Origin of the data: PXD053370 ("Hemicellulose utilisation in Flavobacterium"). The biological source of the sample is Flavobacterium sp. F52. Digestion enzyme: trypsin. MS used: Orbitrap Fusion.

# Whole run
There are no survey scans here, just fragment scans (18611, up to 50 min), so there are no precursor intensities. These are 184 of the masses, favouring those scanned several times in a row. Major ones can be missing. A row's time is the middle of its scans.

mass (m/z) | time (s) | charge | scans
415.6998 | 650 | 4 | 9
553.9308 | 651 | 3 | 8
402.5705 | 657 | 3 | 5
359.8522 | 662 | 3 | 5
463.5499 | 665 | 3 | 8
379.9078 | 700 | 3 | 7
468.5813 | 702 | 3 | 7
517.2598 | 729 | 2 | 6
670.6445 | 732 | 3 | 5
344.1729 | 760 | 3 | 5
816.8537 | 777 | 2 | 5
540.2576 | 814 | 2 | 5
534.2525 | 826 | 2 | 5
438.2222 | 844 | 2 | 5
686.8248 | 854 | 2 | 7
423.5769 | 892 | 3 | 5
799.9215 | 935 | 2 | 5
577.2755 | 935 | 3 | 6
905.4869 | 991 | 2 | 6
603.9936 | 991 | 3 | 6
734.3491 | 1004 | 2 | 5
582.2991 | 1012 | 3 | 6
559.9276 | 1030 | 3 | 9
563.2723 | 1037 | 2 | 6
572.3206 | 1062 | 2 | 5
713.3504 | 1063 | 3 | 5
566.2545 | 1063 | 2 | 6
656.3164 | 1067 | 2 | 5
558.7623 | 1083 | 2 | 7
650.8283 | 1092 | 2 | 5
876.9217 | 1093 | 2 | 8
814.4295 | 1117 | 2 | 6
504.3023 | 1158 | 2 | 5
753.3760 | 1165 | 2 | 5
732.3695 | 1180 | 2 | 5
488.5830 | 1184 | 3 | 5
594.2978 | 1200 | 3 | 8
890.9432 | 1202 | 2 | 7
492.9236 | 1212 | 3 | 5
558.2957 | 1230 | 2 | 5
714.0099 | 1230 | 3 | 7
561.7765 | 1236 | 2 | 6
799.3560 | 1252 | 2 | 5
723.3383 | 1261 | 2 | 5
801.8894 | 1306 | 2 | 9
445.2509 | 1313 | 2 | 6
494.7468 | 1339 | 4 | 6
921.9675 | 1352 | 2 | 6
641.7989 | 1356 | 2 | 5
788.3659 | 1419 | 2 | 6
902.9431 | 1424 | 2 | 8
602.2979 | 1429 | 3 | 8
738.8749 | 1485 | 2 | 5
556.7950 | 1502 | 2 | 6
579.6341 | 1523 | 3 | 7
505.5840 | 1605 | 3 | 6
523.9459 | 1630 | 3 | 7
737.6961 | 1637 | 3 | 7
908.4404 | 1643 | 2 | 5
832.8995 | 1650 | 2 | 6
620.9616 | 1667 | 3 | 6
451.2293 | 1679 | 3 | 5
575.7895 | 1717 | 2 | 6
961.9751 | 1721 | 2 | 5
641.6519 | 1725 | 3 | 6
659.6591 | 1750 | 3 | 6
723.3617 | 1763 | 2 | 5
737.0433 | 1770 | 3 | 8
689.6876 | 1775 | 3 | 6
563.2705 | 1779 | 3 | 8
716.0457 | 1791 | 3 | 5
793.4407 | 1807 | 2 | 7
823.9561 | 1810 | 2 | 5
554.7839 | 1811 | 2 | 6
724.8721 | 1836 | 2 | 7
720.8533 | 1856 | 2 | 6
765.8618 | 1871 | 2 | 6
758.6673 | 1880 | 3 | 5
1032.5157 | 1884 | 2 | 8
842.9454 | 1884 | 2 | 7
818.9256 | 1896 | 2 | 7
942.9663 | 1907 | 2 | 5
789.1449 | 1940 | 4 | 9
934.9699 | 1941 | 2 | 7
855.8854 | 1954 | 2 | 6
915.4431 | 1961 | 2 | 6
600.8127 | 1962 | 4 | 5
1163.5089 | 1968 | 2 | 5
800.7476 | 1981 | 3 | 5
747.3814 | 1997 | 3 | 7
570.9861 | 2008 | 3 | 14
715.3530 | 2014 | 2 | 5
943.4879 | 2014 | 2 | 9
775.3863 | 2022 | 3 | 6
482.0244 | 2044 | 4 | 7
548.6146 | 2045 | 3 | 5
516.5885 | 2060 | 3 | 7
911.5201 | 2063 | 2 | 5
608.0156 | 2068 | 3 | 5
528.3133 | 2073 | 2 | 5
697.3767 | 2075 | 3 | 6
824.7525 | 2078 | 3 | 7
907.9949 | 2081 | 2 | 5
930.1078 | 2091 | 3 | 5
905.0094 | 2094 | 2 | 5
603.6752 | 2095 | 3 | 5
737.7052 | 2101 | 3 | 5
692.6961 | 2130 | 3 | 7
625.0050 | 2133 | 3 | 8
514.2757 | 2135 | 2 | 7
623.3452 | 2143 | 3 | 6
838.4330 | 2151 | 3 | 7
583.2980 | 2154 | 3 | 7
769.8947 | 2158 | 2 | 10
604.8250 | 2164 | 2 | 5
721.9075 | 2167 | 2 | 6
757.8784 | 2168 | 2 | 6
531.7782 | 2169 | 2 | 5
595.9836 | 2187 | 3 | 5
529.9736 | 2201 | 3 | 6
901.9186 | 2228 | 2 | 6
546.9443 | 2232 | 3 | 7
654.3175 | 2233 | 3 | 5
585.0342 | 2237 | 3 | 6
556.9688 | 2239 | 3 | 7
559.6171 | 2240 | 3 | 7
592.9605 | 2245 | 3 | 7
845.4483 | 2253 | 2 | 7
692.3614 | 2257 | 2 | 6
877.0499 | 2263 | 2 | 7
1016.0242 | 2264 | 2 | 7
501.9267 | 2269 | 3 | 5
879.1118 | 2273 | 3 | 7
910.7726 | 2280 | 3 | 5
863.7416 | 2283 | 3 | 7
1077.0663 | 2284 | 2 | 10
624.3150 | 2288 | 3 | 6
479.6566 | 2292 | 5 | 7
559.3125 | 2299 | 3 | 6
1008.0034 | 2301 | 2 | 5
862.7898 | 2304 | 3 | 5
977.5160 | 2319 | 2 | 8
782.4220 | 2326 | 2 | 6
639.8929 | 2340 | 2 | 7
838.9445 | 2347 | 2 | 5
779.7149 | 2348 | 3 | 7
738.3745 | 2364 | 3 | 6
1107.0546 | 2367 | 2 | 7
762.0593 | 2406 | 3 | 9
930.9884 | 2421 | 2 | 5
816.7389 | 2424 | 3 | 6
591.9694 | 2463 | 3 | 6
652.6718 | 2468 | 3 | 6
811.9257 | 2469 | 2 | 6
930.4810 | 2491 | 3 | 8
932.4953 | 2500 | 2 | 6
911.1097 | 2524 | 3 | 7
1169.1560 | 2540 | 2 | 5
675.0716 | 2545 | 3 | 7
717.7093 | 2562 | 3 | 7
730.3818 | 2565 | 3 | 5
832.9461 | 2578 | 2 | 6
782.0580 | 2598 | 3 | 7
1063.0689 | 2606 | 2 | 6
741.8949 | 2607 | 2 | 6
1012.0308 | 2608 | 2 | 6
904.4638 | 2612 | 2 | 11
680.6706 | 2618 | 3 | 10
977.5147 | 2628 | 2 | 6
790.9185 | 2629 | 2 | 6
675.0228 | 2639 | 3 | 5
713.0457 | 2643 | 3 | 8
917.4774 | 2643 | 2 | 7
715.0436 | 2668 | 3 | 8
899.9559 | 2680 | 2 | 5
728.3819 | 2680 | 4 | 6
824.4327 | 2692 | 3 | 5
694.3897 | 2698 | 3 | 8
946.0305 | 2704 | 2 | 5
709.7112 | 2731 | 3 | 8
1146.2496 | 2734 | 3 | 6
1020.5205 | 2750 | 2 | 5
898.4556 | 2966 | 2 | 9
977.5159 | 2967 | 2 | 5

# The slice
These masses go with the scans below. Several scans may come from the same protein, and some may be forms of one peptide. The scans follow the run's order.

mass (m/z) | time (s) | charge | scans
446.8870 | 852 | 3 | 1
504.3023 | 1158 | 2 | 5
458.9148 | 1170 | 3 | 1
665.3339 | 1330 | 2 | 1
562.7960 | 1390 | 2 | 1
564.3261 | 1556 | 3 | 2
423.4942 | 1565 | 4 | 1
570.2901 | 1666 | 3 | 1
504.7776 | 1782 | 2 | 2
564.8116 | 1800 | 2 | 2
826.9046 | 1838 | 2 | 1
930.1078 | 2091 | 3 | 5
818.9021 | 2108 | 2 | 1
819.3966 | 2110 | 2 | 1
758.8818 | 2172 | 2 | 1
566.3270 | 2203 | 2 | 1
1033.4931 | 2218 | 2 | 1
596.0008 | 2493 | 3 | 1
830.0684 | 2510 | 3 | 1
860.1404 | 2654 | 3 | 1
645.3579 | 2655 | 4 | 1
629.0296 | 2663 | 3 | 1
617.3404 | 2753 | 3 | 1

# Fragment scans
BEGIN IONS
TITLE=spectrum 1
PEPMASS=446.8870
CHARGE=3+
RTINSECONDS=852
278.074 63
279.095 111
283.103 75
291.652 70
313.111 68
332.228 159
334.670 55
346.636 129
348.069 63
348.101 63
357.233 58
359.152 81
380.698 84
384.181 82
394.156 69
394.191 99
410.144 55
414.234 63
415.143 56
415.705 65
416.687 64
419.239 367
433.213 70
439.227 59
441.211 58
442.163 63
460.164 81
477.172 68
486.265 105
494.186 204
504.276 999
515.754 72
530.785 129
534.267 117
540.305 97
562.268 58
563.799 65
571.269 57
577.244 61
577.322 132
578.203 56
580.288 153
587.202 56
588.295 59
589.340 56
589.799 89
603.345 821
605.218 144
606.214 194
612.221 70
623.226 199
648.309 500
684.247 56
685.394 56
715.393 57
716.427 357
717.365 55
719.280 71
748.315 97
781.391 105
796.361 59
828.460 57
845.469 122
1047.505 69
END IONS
Matched peaks: y3 (332.228), y5 (504.276), y6 (603.345), y7 (716.427), y8 (845.469), y10^2 (530.785), y11^2 (588.295), b2 (279.095), b4 (494.186), b5 (623.226), y5-H2O (486.265), y8-H2O^2 (414.234), b5-H2O (605.218), b6-NH3 (719.280), precursor-NH3^3 (441.211), internal-DNTE (460.164)
Candidates, best first:
1) YDNTEIVGDKGK, very high, 99%
Source protein: Predicted dehydrogenase (SAMN02927916_0622, A0ABY0L9T3, Flavobacterium anhuiense)

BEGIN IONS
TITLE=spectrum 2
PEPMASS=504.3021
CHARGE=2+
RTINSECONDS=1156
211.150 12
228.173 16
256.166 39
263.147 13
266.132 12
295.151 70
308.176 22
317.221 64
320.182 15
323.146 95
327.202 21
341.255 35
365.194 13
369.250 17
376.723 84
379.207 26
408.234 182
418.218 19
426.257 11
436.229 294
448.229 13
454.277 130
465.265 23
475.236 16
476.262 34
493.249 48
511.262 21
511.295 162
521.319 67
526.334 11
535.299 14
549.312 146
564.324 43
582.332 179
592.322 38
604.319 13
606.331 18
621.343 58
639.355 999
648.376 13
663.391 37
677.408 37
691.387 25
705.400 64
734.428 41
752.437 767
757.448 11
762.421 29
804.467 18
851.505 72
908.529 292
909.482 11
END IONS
Matched peaks: y3 (317.221), y4 (454.277), y5 (511.295), y6 (582.332), y7 (639.355), y7^2 (320.182), y8 (752.437), y8^2 (376.723), y9 (851.505), y9^2 (426.257), y10 (908.529), b3 (256.166), b4 (369.250), b8 (691.387), b9 (804.467), a3 (228.173), a4 (341.255), a8 (663.391), internal-GAGH (323.146), internal-GVLG (327.202), internal-GHLG (365.194), internal-AGHL (379.207)
Candidates, best first:
1) VGVLGAGHLGK, very high, 99%
Source protein: Oxidoreductase domain-containing protein (NU08_4474, A0A444VS81, Flavobacterium anhuiense)

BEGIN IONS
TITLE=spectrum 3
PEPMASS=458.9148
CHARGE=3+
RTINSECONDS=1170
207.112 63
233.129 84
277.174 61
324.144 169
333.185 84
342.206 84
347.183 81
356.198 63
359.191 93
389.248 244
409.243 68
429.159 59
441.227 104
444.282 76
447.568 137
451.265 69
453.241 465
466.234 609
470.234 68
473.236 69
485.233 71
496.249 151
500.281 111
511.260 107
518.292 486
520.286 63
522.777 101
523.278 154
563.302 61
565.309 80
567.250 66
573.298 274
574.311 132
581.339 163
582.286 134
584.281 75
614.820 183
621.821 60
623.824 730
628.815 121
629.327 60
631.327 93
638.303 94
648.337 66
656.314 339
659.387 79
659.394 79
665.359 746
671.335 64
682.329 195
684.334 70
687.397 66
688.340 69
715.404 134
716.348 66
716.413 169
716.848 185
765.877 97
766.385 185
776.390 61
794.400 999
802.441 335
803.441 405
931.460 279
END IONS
Matched peaks: y3 (389.248), y4 (518.292), y5 (665.359), y5^2 (333.185), y6 (794.400), y7 (931.460), y7^2 (466.234), y8^2 (522.777), y9^2 (573.298), y10^2 (623.824), b4 (444.282), b5 (581.339), y4-H2O (500.281), y5-NH3 (648.337), y6-H2O (776.390), y10-H2O^2 (614.820), b6-NH3^2 (347.183), b8-NH3^2 (485.233), precursor-NH3^3 (453.241)
Candidates, best first:
1) KTTIHEFEITR, very high, 99%
Source protein: tRNA pseudouridine synthase B (truB, A0ABY0M5Y4, Flavobacterium anhuiense)

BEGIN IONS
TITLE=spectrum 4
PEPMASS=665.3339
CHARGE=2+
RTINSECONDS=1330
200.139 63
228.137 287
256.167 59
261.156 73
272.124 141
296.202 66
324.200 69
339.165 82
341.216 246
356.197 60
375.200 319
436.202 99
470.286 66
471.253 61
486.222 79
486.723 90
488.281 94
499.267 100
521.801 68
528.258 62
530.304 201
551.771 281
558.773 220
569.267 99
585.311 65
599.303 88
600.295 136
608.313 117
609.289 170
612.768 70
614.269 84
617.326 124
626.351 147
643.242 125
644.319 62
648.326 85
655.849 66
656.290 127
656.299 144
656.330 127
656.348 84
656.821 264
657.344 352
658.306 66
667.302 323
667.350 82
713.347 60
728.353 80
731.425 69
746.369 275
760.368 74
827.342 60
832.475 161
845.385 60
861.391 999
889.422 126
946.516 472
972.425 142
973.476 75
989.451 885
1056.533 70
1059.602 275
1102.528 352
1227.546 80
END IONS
Matched peaks: y2 (261.156), y3 (375.200), y4 (488.281), y5 (617.326), y6 (746.369), y7 (861.391), y8 (989.451), y9 (1102.528), y9^2 (551.771), b2 (228.137), b3 (341.216), b6 (713.347), y4-NH3 (471.253), y5-H2O (599.303), y5-NH3 (600.295), y6-H2O (728.353), y8-NH3 (972.425), y8-H2O^2 (486.222), y8-NH3^2 (486.723), a2 (200.139), precursor-H2O^2 (656.330), precursor-NH3^2 (656.821)
Candidates, best first:
1) LNIQDEELNNK, very high, 99%
Source protein: Uridine phosphorylase (NU08_2254, A0A444VYV0, Flavobacterium anhuiense)

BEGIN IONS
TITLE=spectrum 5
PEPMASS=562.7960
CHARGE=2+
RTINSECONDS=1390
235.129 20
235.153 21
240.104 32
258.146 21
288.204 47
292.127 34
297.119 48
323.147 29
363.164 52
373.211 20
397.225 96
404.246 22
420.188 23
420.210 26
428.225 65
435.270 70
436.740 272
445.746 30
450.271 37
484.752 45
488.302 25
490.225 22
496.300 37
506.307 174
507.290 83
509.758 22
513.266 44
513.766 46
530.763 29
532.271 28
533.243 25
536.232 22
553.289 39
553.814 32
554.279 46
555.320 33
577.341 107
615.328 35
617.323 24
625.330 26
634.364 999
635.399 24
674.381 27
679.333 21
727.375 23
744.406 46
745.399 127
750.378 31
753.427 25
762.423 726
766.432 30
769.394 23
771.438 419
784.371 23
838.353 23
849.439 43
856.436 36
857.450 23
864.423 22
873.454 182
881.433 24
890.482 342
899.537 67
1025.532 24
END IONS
Matched peaks: y2 (288.204), y3 (435.270), y4 (506.307), y5 (577.341), y6 (634.364), y7 (762.423), y8 (890.482), y8^2 (445.746), b3 (363.164), y7-NH3 (745.399), y8-NH3 (873.454), precursor-NH3^2 (554.279), internal-YQ (292.127), internal-YQQ (420.188)
Candidates, best first:
1) AYQQGAAFIR, very high, 99%
Source protein: S1 motif domain-containing protein (SAMN02927916_0890, A0ABY0LB81, Flavobacterium anhuiense)

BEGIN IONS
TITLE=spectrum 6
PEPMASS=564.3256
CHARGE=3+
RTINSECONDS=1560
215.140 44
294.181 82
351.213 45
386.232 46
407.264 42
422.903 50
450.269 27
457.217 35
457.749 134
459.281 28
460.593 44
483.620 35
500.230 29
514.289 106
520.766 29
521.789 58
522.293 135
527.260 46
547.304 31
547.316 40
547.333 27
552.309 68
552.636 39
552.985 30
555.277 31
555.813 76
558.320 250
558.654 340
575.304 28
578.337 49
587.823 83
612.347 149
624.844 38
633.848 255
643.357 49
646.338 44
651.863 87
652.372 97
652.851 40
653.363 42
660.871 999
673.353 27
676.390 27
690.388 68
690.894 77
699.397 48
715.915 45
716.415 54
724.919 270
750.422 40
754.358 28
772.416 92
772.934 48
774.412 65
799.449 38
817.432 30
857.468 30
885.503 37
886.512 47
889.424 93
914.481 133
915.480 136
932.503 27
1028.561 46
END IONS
Matched peaks: y2 (294.181), y3 (407.264), y4 (522.293), y10^2 (612.347), y11^2 (660.871), y12^2 (724.919), y12^3 (483.620), b12^2 (699.397), b13^2 (772.934), y11-H2O^2 (651.863), y12-H2O^2 (715.915), y12-NH3^2 (716.415), b4-H2O (450.269), b11-H2O^2 (633.848), b12-H2O^2 (690.388), a2 (215.140), precursor-H2O^3 (558.320), precursor-NH3^3 (558.654), internal-PPR (351.213), b12-H2O^2 isotope (690.894)
Candidates, best first:
1) EIKPPRPLTHDLFK, very high, 99%
Source protein: UvrB/uvrC motif protein (BB050_01146, A0AAC9GIK7, Flavobacterium anhuiense)

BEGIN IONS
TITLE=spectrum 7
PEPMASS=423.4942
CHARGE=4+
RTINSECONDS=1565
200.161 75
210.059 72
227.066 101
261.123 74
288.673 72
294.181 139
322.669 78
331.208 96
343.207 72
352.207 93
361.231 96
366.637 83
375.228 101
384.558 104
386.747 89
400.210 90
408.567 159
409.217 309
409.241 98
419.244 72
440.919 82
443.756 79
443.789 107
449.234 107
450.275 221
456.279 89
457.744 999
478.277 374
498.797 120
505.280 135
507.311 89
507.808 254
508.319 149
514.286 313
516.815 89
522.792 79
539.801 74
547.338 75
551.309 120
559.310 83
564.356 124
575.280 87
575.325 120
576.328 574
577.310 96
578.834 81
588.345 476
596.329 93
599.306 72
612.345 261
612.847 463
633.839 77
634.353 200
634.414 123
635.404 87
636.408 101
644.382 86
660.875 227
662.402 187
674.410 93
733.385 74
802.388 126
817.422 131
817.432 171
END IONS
Same neutral mass as scan 6, at another charge and at about the same time. Recurring here: scan 6's y2, y10^2 and y11^2.
Matched peaks: y2 (294.181), y10^2 (612.345), y10^3 (408.567), y11^2 (660.875), y11^3 (440.919), b9^2 (516.815), b4-H2O (450.275), b9-H2O^2 (507.808), precursor-NH3^4 (419.244), internal-PPRPLT (662.402)
Candidates, best first:
1) EIKPPRPLTHDLFK, moderate, 80%
Source protein: UvrB/uvrC motif protein (BB050_01146, A0AAC9GIK7, Flavobacterium anhuiense), if the peptide is right

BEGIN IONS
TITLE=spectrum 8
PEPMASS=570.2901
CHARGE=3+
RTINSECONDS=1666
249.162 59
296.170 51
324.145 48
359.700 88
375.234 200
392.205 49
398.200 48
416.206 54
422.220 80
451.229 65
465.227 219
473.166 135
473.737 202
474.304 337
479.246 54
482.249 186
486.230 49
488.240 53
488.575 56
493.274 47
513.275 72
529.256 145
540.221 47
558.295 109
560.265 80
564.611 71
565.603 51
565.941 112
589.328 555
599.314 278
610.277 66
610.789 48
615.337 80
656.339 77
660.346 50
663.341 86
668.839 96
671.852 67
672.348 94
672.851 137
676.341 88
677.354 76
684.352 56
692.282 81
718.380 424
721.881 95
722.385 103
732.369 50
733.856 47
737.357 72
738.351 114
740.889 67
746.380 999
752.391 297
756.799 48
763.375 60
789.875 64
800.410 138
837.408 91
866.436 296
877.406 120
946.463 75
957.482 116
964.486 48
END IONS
Matched peaks: y3 (375.234), y4 (474.304), y5 (589.328), y6 (752.391), y7 (866.436), y8^2 (482.249), b5 (599.314), b6 (746.380), b7^2 (422.220), b8 (957.482), b8^2 (479.246), y8-NH3 (946.463), y8-NH3^2 (473.737), y13-NH3^2 (789.875), precursor-NH3^3 (564.611), internal-AREE (486.230)
Candidates, best first:
1) IAREEFPNYDVTVR, very high, 99%
Source protein: S1 motif domain-containing protein (SAMN02927916_0890, A0ABY0LB81, Flavobacterium anhuiense)

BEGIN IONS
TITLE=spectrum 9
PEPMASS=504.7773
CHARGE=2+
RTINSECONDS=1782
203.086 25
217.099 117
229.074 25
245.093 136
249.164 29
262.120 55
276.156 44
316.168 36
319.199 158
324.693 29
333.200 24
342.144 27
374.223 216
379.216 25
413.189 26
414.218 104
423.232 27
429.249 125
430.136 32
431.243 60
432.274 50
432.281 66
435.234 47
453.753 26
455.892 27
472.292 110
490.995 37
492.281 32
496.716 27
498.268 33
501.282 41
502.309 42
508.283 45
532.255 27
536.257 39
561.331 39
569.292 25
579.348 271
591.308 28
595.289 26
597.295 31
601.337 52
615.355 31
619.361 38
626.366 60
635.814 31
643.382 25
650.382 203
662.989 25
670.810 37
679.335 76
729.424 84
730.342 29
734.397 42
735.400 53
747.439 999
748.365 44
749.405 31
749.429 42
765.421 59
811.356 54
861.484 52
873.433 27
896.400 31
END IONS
Matched peaks: y3 (319.199), y4 (432.281), y5 (579.348), y6 (650.382), y7 (747.439), y7^2 (374.223), y8 (861.484), y8^2 (431.243), b2 (262.120), y5-H2O (561.331), y7-H2O (729.424), b2-NH3 (245.093), b3-NH3 (342.144), b4-NH3 (413.189), internal-PAFI (429.249), internal-PAFIAT (601.337)
Candidates, best first:
1) FNPAFIATK, very high, 99%
Source protein: Oxidoreductase domain-containing protein (NU08_4474, A0A444VS81, Flavobacterium anhuiense)

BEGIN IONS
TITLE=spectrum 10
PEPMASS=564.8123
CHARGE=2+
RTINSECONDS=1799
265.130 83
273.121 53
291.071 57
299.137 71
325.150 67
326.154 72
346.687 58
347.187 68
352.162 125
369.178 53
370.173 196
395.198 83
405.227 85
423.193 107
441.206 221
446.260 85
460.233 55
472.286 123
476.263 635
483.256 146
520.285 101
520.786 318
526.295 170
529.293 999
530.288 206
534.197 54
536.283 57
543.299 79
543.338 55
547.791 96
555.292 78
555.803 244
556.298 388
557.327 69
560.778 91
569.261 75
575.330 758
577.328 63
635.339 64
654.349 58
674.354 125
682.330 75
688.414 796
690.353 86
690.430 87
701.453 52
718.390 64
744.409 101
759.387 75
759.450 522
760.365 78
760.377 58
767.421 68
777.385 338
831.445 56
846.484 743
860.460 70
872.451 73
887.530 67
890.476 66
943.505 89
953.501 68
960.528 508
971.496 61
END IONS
Matched peaks: y3 (405.227), y4 (476.263), y5 (575.330), y6 (688.414), y7 (759.450), y8 (846.484), y9 (960.528), y10^2 (529.293), b4 (370.173), b5 (441.206), y9-NH3 (943.505), y10-H2O^2 (520.285), y10-NH3^2 (520.786), b3-H2O (265.130), b4-H2O (352.162), b5-H2O (423.193), b6-H2O (536.283), precursor-H2O^2 (555.803), precursor-NH3^2 (556.298), internal-NSA (273.121), internal-PNSAL (483.256)
Candidates, best first:
1) APNSALVAVMR, very high, 99%
Source protein: Predicted dehydrogenase (SAMN02927916_0622, A0ABY0L9T3, Flavobacterium anhuiense)

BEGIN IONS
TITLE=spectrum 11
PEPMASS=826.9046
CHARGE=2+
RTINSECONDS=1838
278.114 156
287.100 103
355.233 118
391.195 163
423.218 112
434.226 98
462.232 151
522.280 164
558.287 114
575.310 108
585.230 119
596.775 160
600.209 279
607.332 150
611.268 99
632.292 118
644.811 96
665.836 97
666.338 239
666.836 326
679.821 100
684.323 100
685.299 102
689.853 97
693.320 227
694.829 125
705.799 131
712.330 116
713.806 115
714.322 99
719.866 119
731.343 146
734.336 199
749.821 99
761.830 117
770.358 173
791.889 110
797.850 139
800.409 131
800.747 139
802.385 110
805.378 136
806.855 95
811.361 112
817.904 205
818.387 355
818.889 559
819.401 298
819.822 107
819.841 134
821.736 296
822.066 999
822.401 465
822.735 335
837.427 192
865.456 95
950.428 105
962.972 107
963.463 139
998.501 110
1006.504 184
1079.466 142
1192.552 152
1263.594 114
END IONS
Matched peaks: y4 (522.280), y12^2 (713.806), y13^2 (770.358), b3 (355.233), precursor-H2O^2 (817.904), precursor-NH3^2 (818.387), precursor-NH3^2 isotope (818.889)
Candidates, best first:
1) ILQDENFDGVVTM[+15.9949]R, high, 90%

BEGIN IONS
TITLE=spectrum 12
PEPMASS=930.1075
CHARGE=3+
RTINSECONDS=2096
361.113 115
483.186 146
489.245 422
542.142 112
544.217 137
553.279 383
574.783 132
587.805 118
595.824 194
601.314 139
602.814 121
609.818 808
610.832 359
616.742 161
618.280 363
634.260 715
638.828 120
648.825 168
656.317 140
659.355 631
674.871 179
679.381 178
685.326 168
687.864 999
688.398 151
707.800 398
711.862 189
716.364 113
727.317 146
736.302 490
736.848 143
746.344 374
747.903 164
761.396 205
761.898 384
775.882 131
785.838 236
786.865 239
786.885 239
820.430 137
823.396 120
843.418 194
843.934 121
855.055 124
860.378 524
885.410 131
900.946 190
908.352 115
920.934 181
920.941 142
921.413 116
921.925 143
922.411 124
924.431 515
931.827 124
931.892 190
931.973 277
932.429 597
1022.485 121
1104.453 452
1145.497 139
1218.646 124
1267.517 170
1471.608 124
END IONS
Matched peaks: y4 (489.245), y5 (618.280), y6 (746.344), y7 (860.378), y9 (1104.453), y10 (1267.517), y10^2 (634.260), y11^2 (707.800), y12 (1471.608), y12^2 (736.302), y13^2 (785.838), b9^2 (553.279), b10 (1218.646), b10^2 (609.818), b11^2 (659.355), b12^2 (687.864), b13^2 (761.396), y9-NH3^2 (544.217), y12-H2O^2 (727.317), b10-NH3^2 (601.314), precursor-NH3^3 (924.431), internal-GFYD (483.186)
Candidates, best first:
1) LLQQSDKYELVGFYDENQENAER, high, 90%
Source protein: Oxidoreductase domain-containing protein (NU08_4474, A0A444VS81, Flavobacterium anhuiense)

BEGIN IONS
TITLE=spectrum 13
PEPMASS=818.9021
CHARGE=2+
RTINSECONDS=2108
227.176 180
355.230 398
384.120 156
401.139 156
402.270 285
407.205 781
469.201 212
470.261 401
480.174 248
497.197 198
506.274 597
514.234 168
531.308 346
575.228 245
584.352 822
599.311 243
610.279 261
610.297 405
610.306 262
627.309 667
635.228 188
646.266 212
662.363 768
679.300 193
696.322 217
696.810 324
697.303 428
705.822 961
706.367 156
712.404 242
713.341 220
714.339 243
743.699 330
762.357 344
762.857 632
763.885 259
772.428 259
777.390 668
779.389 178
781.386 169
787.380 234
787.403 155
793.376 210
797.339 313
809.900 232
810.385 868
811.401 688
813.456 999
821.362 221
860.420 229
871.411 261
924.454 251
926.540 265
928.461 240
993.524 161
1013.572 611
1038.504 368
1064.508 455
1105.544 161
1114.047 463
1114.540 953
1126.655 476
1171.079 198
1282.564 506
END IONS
Compared with scan 11, this peptide measures about 16.00 Da lighter. The peaks in common include scan 11's b3. Shifted by that mass, divided by the ion's charge: that scan's y4 to 506.274, y13^2 to 762.357.
Matched peaks: y3 (407.205), y4 (506.274), y6 (662.363), y7 (777.390), y8 (924.454), y9 (1038.504), y11 (1282.564), y12^2 (705.822), y13^2 (762.357), b2 (227.176), b3 (355.230), b4 (470.261), b5 (599.311), b6 (713.341), b7 (860.420), y12-H2O^2 (696.810), y12-NH3^2 (697.303), b6-NH3 (696.322), precursor-H2O^2 (809.900), precursor-NH3^2 (810.385), y13^2 isotope (762.857)
Candidates, best first:
1) ILQDENFDGVVTMR, very high, 99%

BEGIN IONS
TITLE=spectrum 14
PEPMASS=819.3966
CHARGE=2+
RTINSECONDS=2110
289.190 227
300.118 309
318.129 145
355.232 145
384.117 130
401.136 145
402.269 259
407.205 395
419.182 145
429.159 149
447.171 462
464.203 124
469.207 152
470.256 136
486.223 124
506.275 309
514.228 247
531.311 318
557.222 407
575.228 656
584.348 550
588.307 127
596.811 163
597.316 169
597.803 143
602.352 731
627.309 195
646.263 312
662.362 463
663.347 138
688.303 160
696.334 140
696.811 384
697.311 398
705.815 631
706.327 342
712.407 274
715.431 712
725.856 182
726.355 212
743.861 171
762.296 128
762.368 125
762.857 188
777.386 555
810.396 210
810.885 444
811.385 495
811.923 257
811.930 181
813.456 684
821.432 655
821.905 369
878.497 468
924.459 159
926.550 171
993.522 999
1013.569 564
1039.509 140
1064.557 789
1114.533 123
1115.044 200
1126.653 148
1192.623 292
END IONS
Matched peaks: y3 (407.205), y4 (506.275), y6 (662.362), y7 (777.386), y8 (924.459), y12^2 (705.815), y13^2 (762.368), b3 (355.232), b4 (470.256), y5-NH3 (588.307), y12-H2O^2 (696.811), y12-NH3^2 (697.311), precursor-NH3^2 (810.396)
Candidates, best first:
1) ILQDENFDGVVTMR picked at isotope +1, low, 60%
2) ILQDEN[+0.9840]FDGVVTMR, very low, 25%

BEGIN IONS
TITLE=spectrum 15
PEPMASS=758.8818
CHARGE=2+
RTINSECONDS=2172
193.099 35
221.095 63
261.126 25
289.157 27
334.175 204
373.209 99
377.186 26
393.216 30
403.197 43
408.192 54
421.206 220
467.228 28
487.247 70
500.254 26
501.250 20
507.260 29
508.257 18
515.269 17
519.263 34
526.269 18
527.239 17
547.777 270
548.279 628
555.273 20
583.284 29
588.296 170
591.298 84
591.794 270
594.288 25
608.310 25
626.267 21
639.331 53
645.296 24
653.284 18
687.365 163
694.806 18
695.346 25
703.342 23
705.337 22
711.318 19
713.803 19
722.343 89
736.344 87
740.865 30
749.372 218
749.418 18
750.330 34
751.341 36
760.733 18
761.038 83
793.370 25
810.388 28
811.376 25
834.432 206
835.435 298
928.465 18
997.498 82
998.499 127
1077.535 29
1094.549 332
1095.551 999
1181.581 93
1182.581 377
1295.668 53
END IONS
Matched peaks: y4 (508.257), y7 (835.435), y8 (998.499), y9 (1095.551), y9^2 (548.279), b5 (519.263), y9-H2O (1077.535)
Candidates, best first:
1) ANVHPYDVIVSM[+15.9949]R, high, 90%
Source protein: DNA mismatch repair protein (UN65_07250, A0AAI8GAW9, Flavobacterium columnare)
Likely also present: GYLSPYFVTNPEK (2+, m/z 757.88): b3 (334.175), y3 (373.209), b4 (421.206), y5 (588.296), y6 (687.365), y7 (834.432), y8 (997.498), y9 (1094.549), y10 (1181.581)

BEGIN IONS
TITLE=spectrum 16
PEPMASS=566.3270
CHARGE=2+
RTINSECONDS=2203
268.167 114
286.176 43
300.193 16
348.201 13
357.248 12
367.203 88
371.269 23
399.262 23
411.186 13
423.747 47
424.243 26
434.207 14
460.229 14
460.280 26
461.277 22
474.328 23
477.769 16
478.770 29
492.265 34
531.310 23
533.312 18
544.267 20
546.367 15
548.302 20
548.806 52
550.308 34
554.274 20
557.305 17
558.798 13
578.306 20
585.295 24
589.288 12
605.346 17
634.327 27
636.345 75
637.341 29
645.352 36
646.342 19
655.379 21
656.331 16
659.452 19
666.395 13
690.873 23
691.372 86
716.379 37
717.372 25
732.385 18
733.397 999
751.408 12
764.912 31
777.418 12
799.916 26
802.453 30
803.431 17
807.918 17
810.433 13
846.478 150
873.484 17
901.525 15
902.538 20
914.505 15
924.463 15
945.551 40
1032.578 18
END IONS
Matched peaks: y6 (636.345), y7 (733.397), y7^2 (367.203), y8 (846.478), y8^2 (423.747), y9 (945.551), y10 (1032.578), b3 (286.176), b4 (399.262), y7-NH3 (716.379), b3-H2O (268.167), internal-SVL (300.193)
Candidates, best first:
1) VSVLPSGGFLR, very high, 99%
Likely also present: LVNNHPGLHLIGDFSNAIEAK (4+, m/z 565.55): y5 (531.310), b5 (578.306), y6 (645.352), y7 (732.385)

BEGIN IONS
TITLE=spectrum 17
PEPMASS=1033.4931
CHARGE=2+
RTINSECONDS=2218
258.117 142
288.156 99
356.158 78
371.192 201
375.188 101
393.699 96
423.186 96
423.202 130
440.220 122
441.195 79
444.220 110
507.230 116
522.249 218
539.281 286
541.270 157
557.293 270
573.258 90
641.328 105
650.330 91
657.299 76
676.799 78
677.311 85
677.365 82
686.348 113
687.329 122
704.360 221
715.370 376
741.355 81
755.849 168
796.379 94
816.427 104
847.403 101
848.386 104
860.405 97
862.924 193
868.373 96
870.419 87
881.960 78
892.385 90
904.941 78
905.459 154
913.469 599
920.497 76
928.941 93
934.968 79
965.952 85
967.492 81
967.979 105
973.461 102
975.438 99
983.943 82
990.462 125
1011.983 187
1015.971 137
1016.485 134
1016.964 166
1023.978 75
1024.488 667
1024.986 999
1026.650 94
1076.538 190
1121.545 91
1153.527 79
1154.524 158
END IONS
Matched peaks: y7 (715.370), y8 (816.427), y9 (913.469), y10 (1076.538), y16^2 (848.386), y17^2 (904.941), b3 (371.192), b5 (557.293), b6 (704.360), b9 (990.462), b10 (1153.527), y15-NH3^2 (796.379), b4-H2O (440.220), b4-NH3 (441.195), b5-H2O (539.281), b6-H2O (686.348), b6-NH3 (687.329), precursor-H2O^2 (1024.488), precursor-NH3^2 (1024.986)
Candidates, best first:
1) QELSVFGNDYPTPDGTAVR, high, 90%

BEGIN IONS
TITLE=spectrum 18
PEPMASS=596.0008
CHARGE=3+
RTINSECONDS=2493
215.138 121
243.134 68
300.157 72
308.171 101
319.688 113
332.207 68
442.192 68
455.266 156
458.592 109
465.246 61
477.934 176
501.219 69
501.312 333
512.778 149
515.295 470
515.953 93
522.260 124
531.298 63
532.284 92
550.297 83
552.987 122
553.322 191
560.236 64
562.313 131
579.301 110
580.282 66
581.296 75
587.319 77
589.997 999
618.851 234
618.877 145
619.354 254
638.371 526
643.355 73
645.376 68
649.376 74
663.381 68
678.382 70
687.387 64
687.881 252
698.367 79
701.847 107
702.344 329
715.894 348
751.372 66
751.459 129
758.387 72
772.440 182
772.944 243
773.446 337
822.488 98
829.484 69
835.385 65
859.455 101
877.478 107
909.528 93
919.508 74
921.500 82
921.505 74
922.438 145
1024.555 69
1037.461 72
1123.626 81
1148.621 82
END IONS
Matched peaks: y4 (501.312), y5 (638.371), y5^2 (319.688), y6 (751.459), y7 (822.488), y8 (909.528), y8^2 (455.266), y9 (1024.555), y9^2 (512.778), y10 (1123.626), y10^2 (562.313), y11^2 (618.851), y12^2 (687.387), y13^2 (715.894), y14^2 (772.440), y14^3 (515.295), y15^3 (552.987), b2 (243.134), b5 (550.297), b6 (663.381), b8 (877.478), b11 (1148.621), b12^2 (643.355), y12-H2O^2 (678.382), b5-H2O (532.284), b6-H2O (645.376), b8-H2O (859.455), a2 (215.138), precursor-H2O^3 (589.997), internal-LGH (308.171), internal-HLVD (465.246), y15^3 isotope (553.322), y11^2 isotope (619.354), y14^2 isotope (772.944), y14^2 2nd isotope (773.446)
Candidates, best first:
1) EILGHLVDSAIHNLVR, very high, 99%
Source protein: DinB_2 domain containing protein (NU08_2256, A0A444VYG8, Flavobacterium anhuiense)

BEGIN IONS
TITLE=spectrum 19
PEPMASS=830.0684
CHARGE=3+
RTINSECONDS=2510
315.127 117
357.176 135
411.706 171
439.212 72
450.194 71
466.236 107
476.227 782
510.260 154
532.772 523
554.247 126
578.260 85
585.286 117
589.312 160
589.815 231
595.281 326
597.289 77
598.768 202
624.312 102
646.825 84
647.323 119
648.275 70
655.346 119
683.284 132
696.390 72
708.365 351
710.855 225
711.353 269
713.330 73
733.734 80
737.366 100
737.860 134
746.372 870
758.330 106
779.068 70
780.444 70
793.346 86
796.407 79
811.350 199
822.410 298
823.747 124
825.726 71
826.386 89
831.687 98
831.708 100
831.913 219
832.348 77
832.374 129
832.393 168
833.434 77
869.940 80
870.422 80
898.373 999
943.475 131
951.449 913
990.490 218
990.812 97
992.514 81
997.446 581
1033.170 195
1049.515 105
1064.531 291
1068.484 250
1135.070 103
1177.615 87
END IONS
Matched peaks: y3 (439.212), y4 (554.247), y5 (683.284), y6 (811.350), y7 (898.373), y8 (997.446), y9 (1068.484), y10^2 (598.768), b4 (466.236), b5 (595.281), b6 (708.365), b7 (822.410), b7^2 (411.706), b8 (951.449), b8^2 (476.227), b9 (1064.531), b9^2 (532.772), b10 (1177.615), b10^2 (589.312), b11^2 (646.825), b12^2 (710.855), b13^2 (746.372), b5-NH3 (578.260), b13-H2O^2 (737.366), b13-NH3^2 (737.860), internal-DQA (315.127), internal-ELN (357.176), b10^2 isotope (589.815), b11^2 isotope (647.323), b12^2 isotope (711.353)
Candidates, best first:
1) HSLQELNELLDQAVSQEDYEK, very high, 99%
Source protein: UvrB/uvrC motif protein (BB050_01146, A0AAC9GIK7, Flavobacterium anhuiense)

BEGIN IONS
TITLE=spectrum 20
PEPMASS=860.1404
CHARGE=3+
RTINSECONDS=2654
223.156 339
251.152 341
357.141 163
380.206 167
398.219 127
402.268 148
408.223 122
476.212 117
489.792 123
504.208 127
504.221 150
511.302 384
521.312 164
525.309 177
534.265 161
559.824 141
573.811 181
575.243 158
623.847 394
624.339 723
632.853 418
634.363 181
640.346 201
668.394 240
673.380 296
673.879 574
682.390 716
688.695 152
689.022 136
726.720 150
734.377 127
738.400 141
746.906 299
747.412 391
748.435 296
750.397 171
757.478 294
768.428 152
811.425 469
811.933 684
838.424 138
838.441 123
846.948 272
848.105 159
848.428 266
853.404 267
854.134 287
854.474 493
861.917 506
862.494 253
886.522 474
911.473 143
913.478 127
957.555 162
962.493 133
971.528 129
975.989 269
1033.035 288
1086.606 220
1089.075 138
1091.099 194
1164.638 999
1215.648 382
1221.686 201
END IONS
Matched peaks: y4 (402.268), y7 (757.478), y8 (886.522), y9 (957.555), y10 (1086.606), y11 (1215.648), y20^2 (1091.099), y21^2 (1164.638), b2 (251.152), b3 (398.219), b4 (511.302), b5 (640.346), b6 (768.428), b8^2 (489.792), b9^2 (525.309), b11^2 (632.853), b12^2 (682.390), b13^2 (746.906), b14^2 (811.425), b15^2 (846.948), b16^2 (911.473), b17^2 (975.989), b19^2 (1089.075), b3-H2O (380.206), b10-NH3^2 (573.811), b11-H2O^2 (623.847), b11-NH3^2 (624.339), b12-H2O^2 (673.380), b12-NH3^2 (673.879), b13-NH3^2 (738.400), b15-NH3^2 (838.441), a2 (223.156), precursor-H2O^3 (854.134), precursor-NH3^3 (854.474), b13^2 isotope (747.412), b14^2 isotope (811.933)
Candidates, best first:
1) HIFIEKPIANTVEEAEEIIALAK, very high, 99%
Source protein: Oxidoreductase domain-containing protein (NU08_4474, A0A444VS81, Flavobacterium anhuiense)

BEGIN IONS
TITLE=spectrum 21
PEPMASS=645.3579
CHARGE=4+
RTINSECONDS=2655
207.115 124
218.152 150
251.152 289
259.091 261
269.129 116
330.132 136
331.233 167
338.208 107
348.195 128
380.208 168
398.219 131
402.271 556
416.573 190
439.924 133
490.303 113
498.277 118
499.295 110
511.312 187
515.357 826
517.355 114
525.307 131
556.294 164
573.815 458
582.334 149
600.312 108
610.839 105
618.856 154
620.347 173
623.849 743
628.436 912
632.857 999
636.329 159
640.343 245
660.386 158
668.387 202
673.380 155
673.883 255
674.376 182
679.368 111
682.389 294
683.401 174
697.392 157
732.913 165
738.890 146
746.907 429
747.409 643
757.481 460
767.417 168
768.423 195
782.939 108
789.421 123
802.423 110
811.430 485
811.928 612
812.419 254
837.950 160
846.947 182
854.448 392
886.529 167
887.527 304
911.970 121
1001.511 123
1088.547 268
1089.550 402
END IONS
The same neutral mass as scan 20, in a different charge state and at about the same time. The peaks in common include that scan's b11^2, b12^2, b13^2, b14^2, b15^2, y4, y7 and y8.
Matched peaks: y2 (218.152), y3 (331.233), y4 (402.271), y5 (515.357), y6 (628.436), y7 (757.481), y8 (886.529), b2 (251.152), b3 (398.219), b4 (511.312), b5 (640.343), b9^2 (525.307), b10^2 (582.334), b11^2 (632.857), b12^2 (682.389), b13^2 (746.907), b13^3 (498.277), b14^2 (811.430), b15^2 (846.947), b3-H2O (380.208), b10-NH3^2 (573.815), b11-H2O^2 (623.849), b12-H2O^2 (673.380), b12-NH3^2 (673.883), b14-H2O^2 (802.423), b15-H2O^2 (837.950), internal-EE (259.091), internal-EEA (330.132), b13^2 isotope (747.409), b14^2 isotope (811.928)
Candidates, best first:
1) HIFIEKPIANTVEEAEEIIALAK, very high, 99%
Source protein: Oxidoreductase domain-containing protein (NU08_4474, A0A444VS81, Flavobacterium anhuiense)

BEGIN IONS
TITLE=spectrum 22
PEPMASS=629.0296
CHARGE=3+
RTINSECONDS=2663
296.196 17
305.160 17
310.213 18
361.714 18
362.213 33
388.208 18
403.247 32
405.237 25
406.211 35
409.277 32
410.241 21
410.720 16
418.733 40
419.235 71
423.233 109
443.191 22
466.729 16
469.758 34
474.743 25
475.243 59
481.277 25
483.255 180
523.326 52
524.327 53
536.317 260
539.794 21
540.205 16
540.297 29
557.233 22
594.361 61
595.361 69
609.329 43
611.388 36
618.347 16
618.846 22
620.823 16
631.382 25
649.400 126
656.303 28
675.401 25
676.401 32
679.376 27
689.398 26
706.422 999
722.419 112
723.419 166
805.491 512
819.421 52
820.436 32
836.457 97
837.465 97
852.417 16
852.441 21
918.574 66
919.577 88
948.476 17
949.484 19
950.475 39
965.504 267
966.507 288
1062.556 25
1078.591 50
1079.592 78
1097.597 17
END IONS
Matched peaks: nothing assigned
Candidates, best first: no reliable match
Some peaks fit a peptide that may have been co-isolated: LPVVNAQNELVGLITFR (3+, m/z 628.36): b3 (310.213), y3 (423.233), b5 (523.326), y4 (536.317), b6 (594.361), y5 (649.400), y6 (706.422), b7 (722.419), y7 (805.491), b8 (836.457), y8 (918.574), b9 (965.504), b10 (1078.591)

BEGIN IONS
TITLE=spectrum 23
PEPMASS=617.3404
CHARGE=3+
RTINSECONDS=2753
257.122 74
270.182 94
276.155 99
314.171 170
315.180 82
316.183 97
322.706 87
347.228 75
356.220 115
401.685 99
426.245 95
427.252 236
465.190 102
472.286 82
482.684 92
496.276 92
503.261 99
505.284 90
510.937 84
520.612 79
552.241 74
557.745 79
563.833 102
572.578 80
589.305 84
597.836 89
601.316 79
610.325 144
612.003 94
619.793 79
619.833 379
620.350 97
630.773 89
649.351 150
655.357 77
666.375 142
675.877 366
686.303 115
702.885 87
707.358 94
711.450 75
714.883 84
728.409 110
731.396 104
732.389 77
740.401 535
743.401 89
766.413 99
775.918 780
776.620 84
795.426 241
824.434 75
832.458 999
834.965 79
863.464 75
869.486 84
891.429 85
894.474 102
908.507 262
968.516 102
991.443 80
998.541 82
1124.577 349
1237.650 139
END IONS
Matched peaks: y2 (276.155), y5 (666.375), y6 (795.426), y7 (908.507), y8^2 (505.284), y9 (1124.577), y10 (1237.650), y11^2 (675.877), y12^2 (740.401), y13^2 (775.918), y14^2 (832.458), y5-NH3 (649.351), y8-H2O^2 (496.276), y10-H2O^2 (610.325), y12-H2O^2 (731.396), internal-IAE (314.171), internal-IAEI (427.252)
Candidates, best first:
1) SVIAEIIDTLEYKVEK, low, 50%
2) SVLAEIIDTLEYKVEK, low, 50%
Source protein: Mis12-Mtw1 protein family (BB050_02384, A0A1G5JGD4, Flavobacterium anhuiense)

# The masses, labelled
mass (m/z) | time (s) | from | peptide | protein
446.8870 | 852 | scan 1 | YDNTEIVGDKGK | Predicted dehydrogenase (A0ABY0L9T3)
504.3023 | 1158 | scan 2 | VGVLGAGHLGK | Oxidoreductase domain-containing protein (A0A444VS81)
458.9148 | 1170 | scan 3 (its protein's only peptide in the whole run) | KTTIHEFEITR | truB (rests on one peptide)
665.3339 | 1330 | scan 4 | LNIQDEELNNK | Uridine phosphorylase (A0A444VYV0)
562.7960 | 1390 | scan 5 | AYQQGAAFIR | S1 motif domain-containing protein (A0ABY0LB81)
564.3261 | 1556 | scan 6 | EIKPPRPLTHDLFK | UvrB/uvrC motif protein (A0AAC9GIK7)
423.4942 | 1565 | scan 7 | EIKPPRPLTHDLFK (uncertain) | UvrB/uvrC motif protein (A0AAC9GIK7), if the peptide is right
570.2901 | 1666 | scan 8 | IAREEFPNYDVTVR | S1 motif domain-containing protein (A0ABY0LB81)
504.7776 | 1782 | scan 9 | FNPAFIATK | Oxidoreductase domain-containing protein (A0A444VS81)
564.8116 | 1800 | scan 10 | APNSALVAVMR | Predicted dehydrogenase (A0ABY0L9T3)
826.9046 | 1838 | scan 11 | ILQDENFDGVVTM[+15.9949]R | -
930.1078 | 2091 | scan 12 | LLQQSDKYELVGFYDENQENAER | Oxidoreductase domain-containing protein (A0A444VS81)
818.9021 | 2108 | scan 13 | ILQDENFDGVVTMR | -
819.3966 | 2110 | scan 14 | ILQDENFDGVVTMR picked at isotope +1 (uncertain) | -
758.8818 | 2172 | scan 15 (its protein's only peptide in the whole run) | ANVHPYDVIVSM[+15.9949]R | DNA mismatch repair protein (A0AAI8GAW9) (rests on one peptide)
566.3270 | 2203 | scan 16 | VSVLPSGGFLR | -
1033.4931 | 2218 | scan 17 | QELSVFGNDYPTPDGTAVR | -
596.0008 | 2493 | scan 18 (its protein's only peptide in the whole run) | EILGHLVDSAIHNLVR | DinB_2 domain containing protein (A0A444VYG8) (rests on one peptide)
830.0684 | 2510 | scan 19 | HSLQELNELLDQAVSQEDYEK | UvrB/uvrC motif protein (A0AAC9GIK7)
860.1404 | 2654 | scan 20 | HIFIEKPIANTVEEAEEIIALAK | Oxidoreductase domain-containing protein (A0A444VS81)
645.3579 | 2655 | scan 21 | HIFIEKPIANTVEEAEEIIALAK | Oxidoreductase domain-containing protein (A0A444VS81)
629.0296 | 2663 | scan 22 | unlabelled | -
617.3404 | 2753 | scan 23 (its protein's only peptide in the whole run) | SVIAEIIDTLEYKVEK (I or L uncertain) | Mis12-Mtw1 protein family (A0A1G5JGD4) (rests on one peptide)

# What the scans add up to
- Scans 1 and 10: 2 peptides of Predicted dehydrogenase (SAMN02927916_0622, A0ABY0L9T3, Flavobacterium anhuiense). These scans cover residues 26-36 and 244-255 of its 331 residues.
- Scans 2, 9, 12, 20 and 21: 4 peptides of Oxidoreductase domain-containing protein (NU08_4474, A0A444VS81, Flavobacterium anhuiense). These scans cover residues 4-14, 19-41, 86-108 and 122-130 of its 321 residues.
- Scans 5 and 8: 2 peptides of S1 motif domain-containing protein (SAMN02927916_0890, A0ABY0LB81, Flavobacterium anhuiense). These scans cover residues 414-427 and 532-541 of its 707 residues.
- Scans 6 and 19: 2 peptides of UvrB/uvrC motif protein (BB050_01146, A0AAC9GIK7, Flavobacterium anhuiense). These scans cover residues 60-73 and 183-203 of its 214 residues. Scan 7 may belong here too.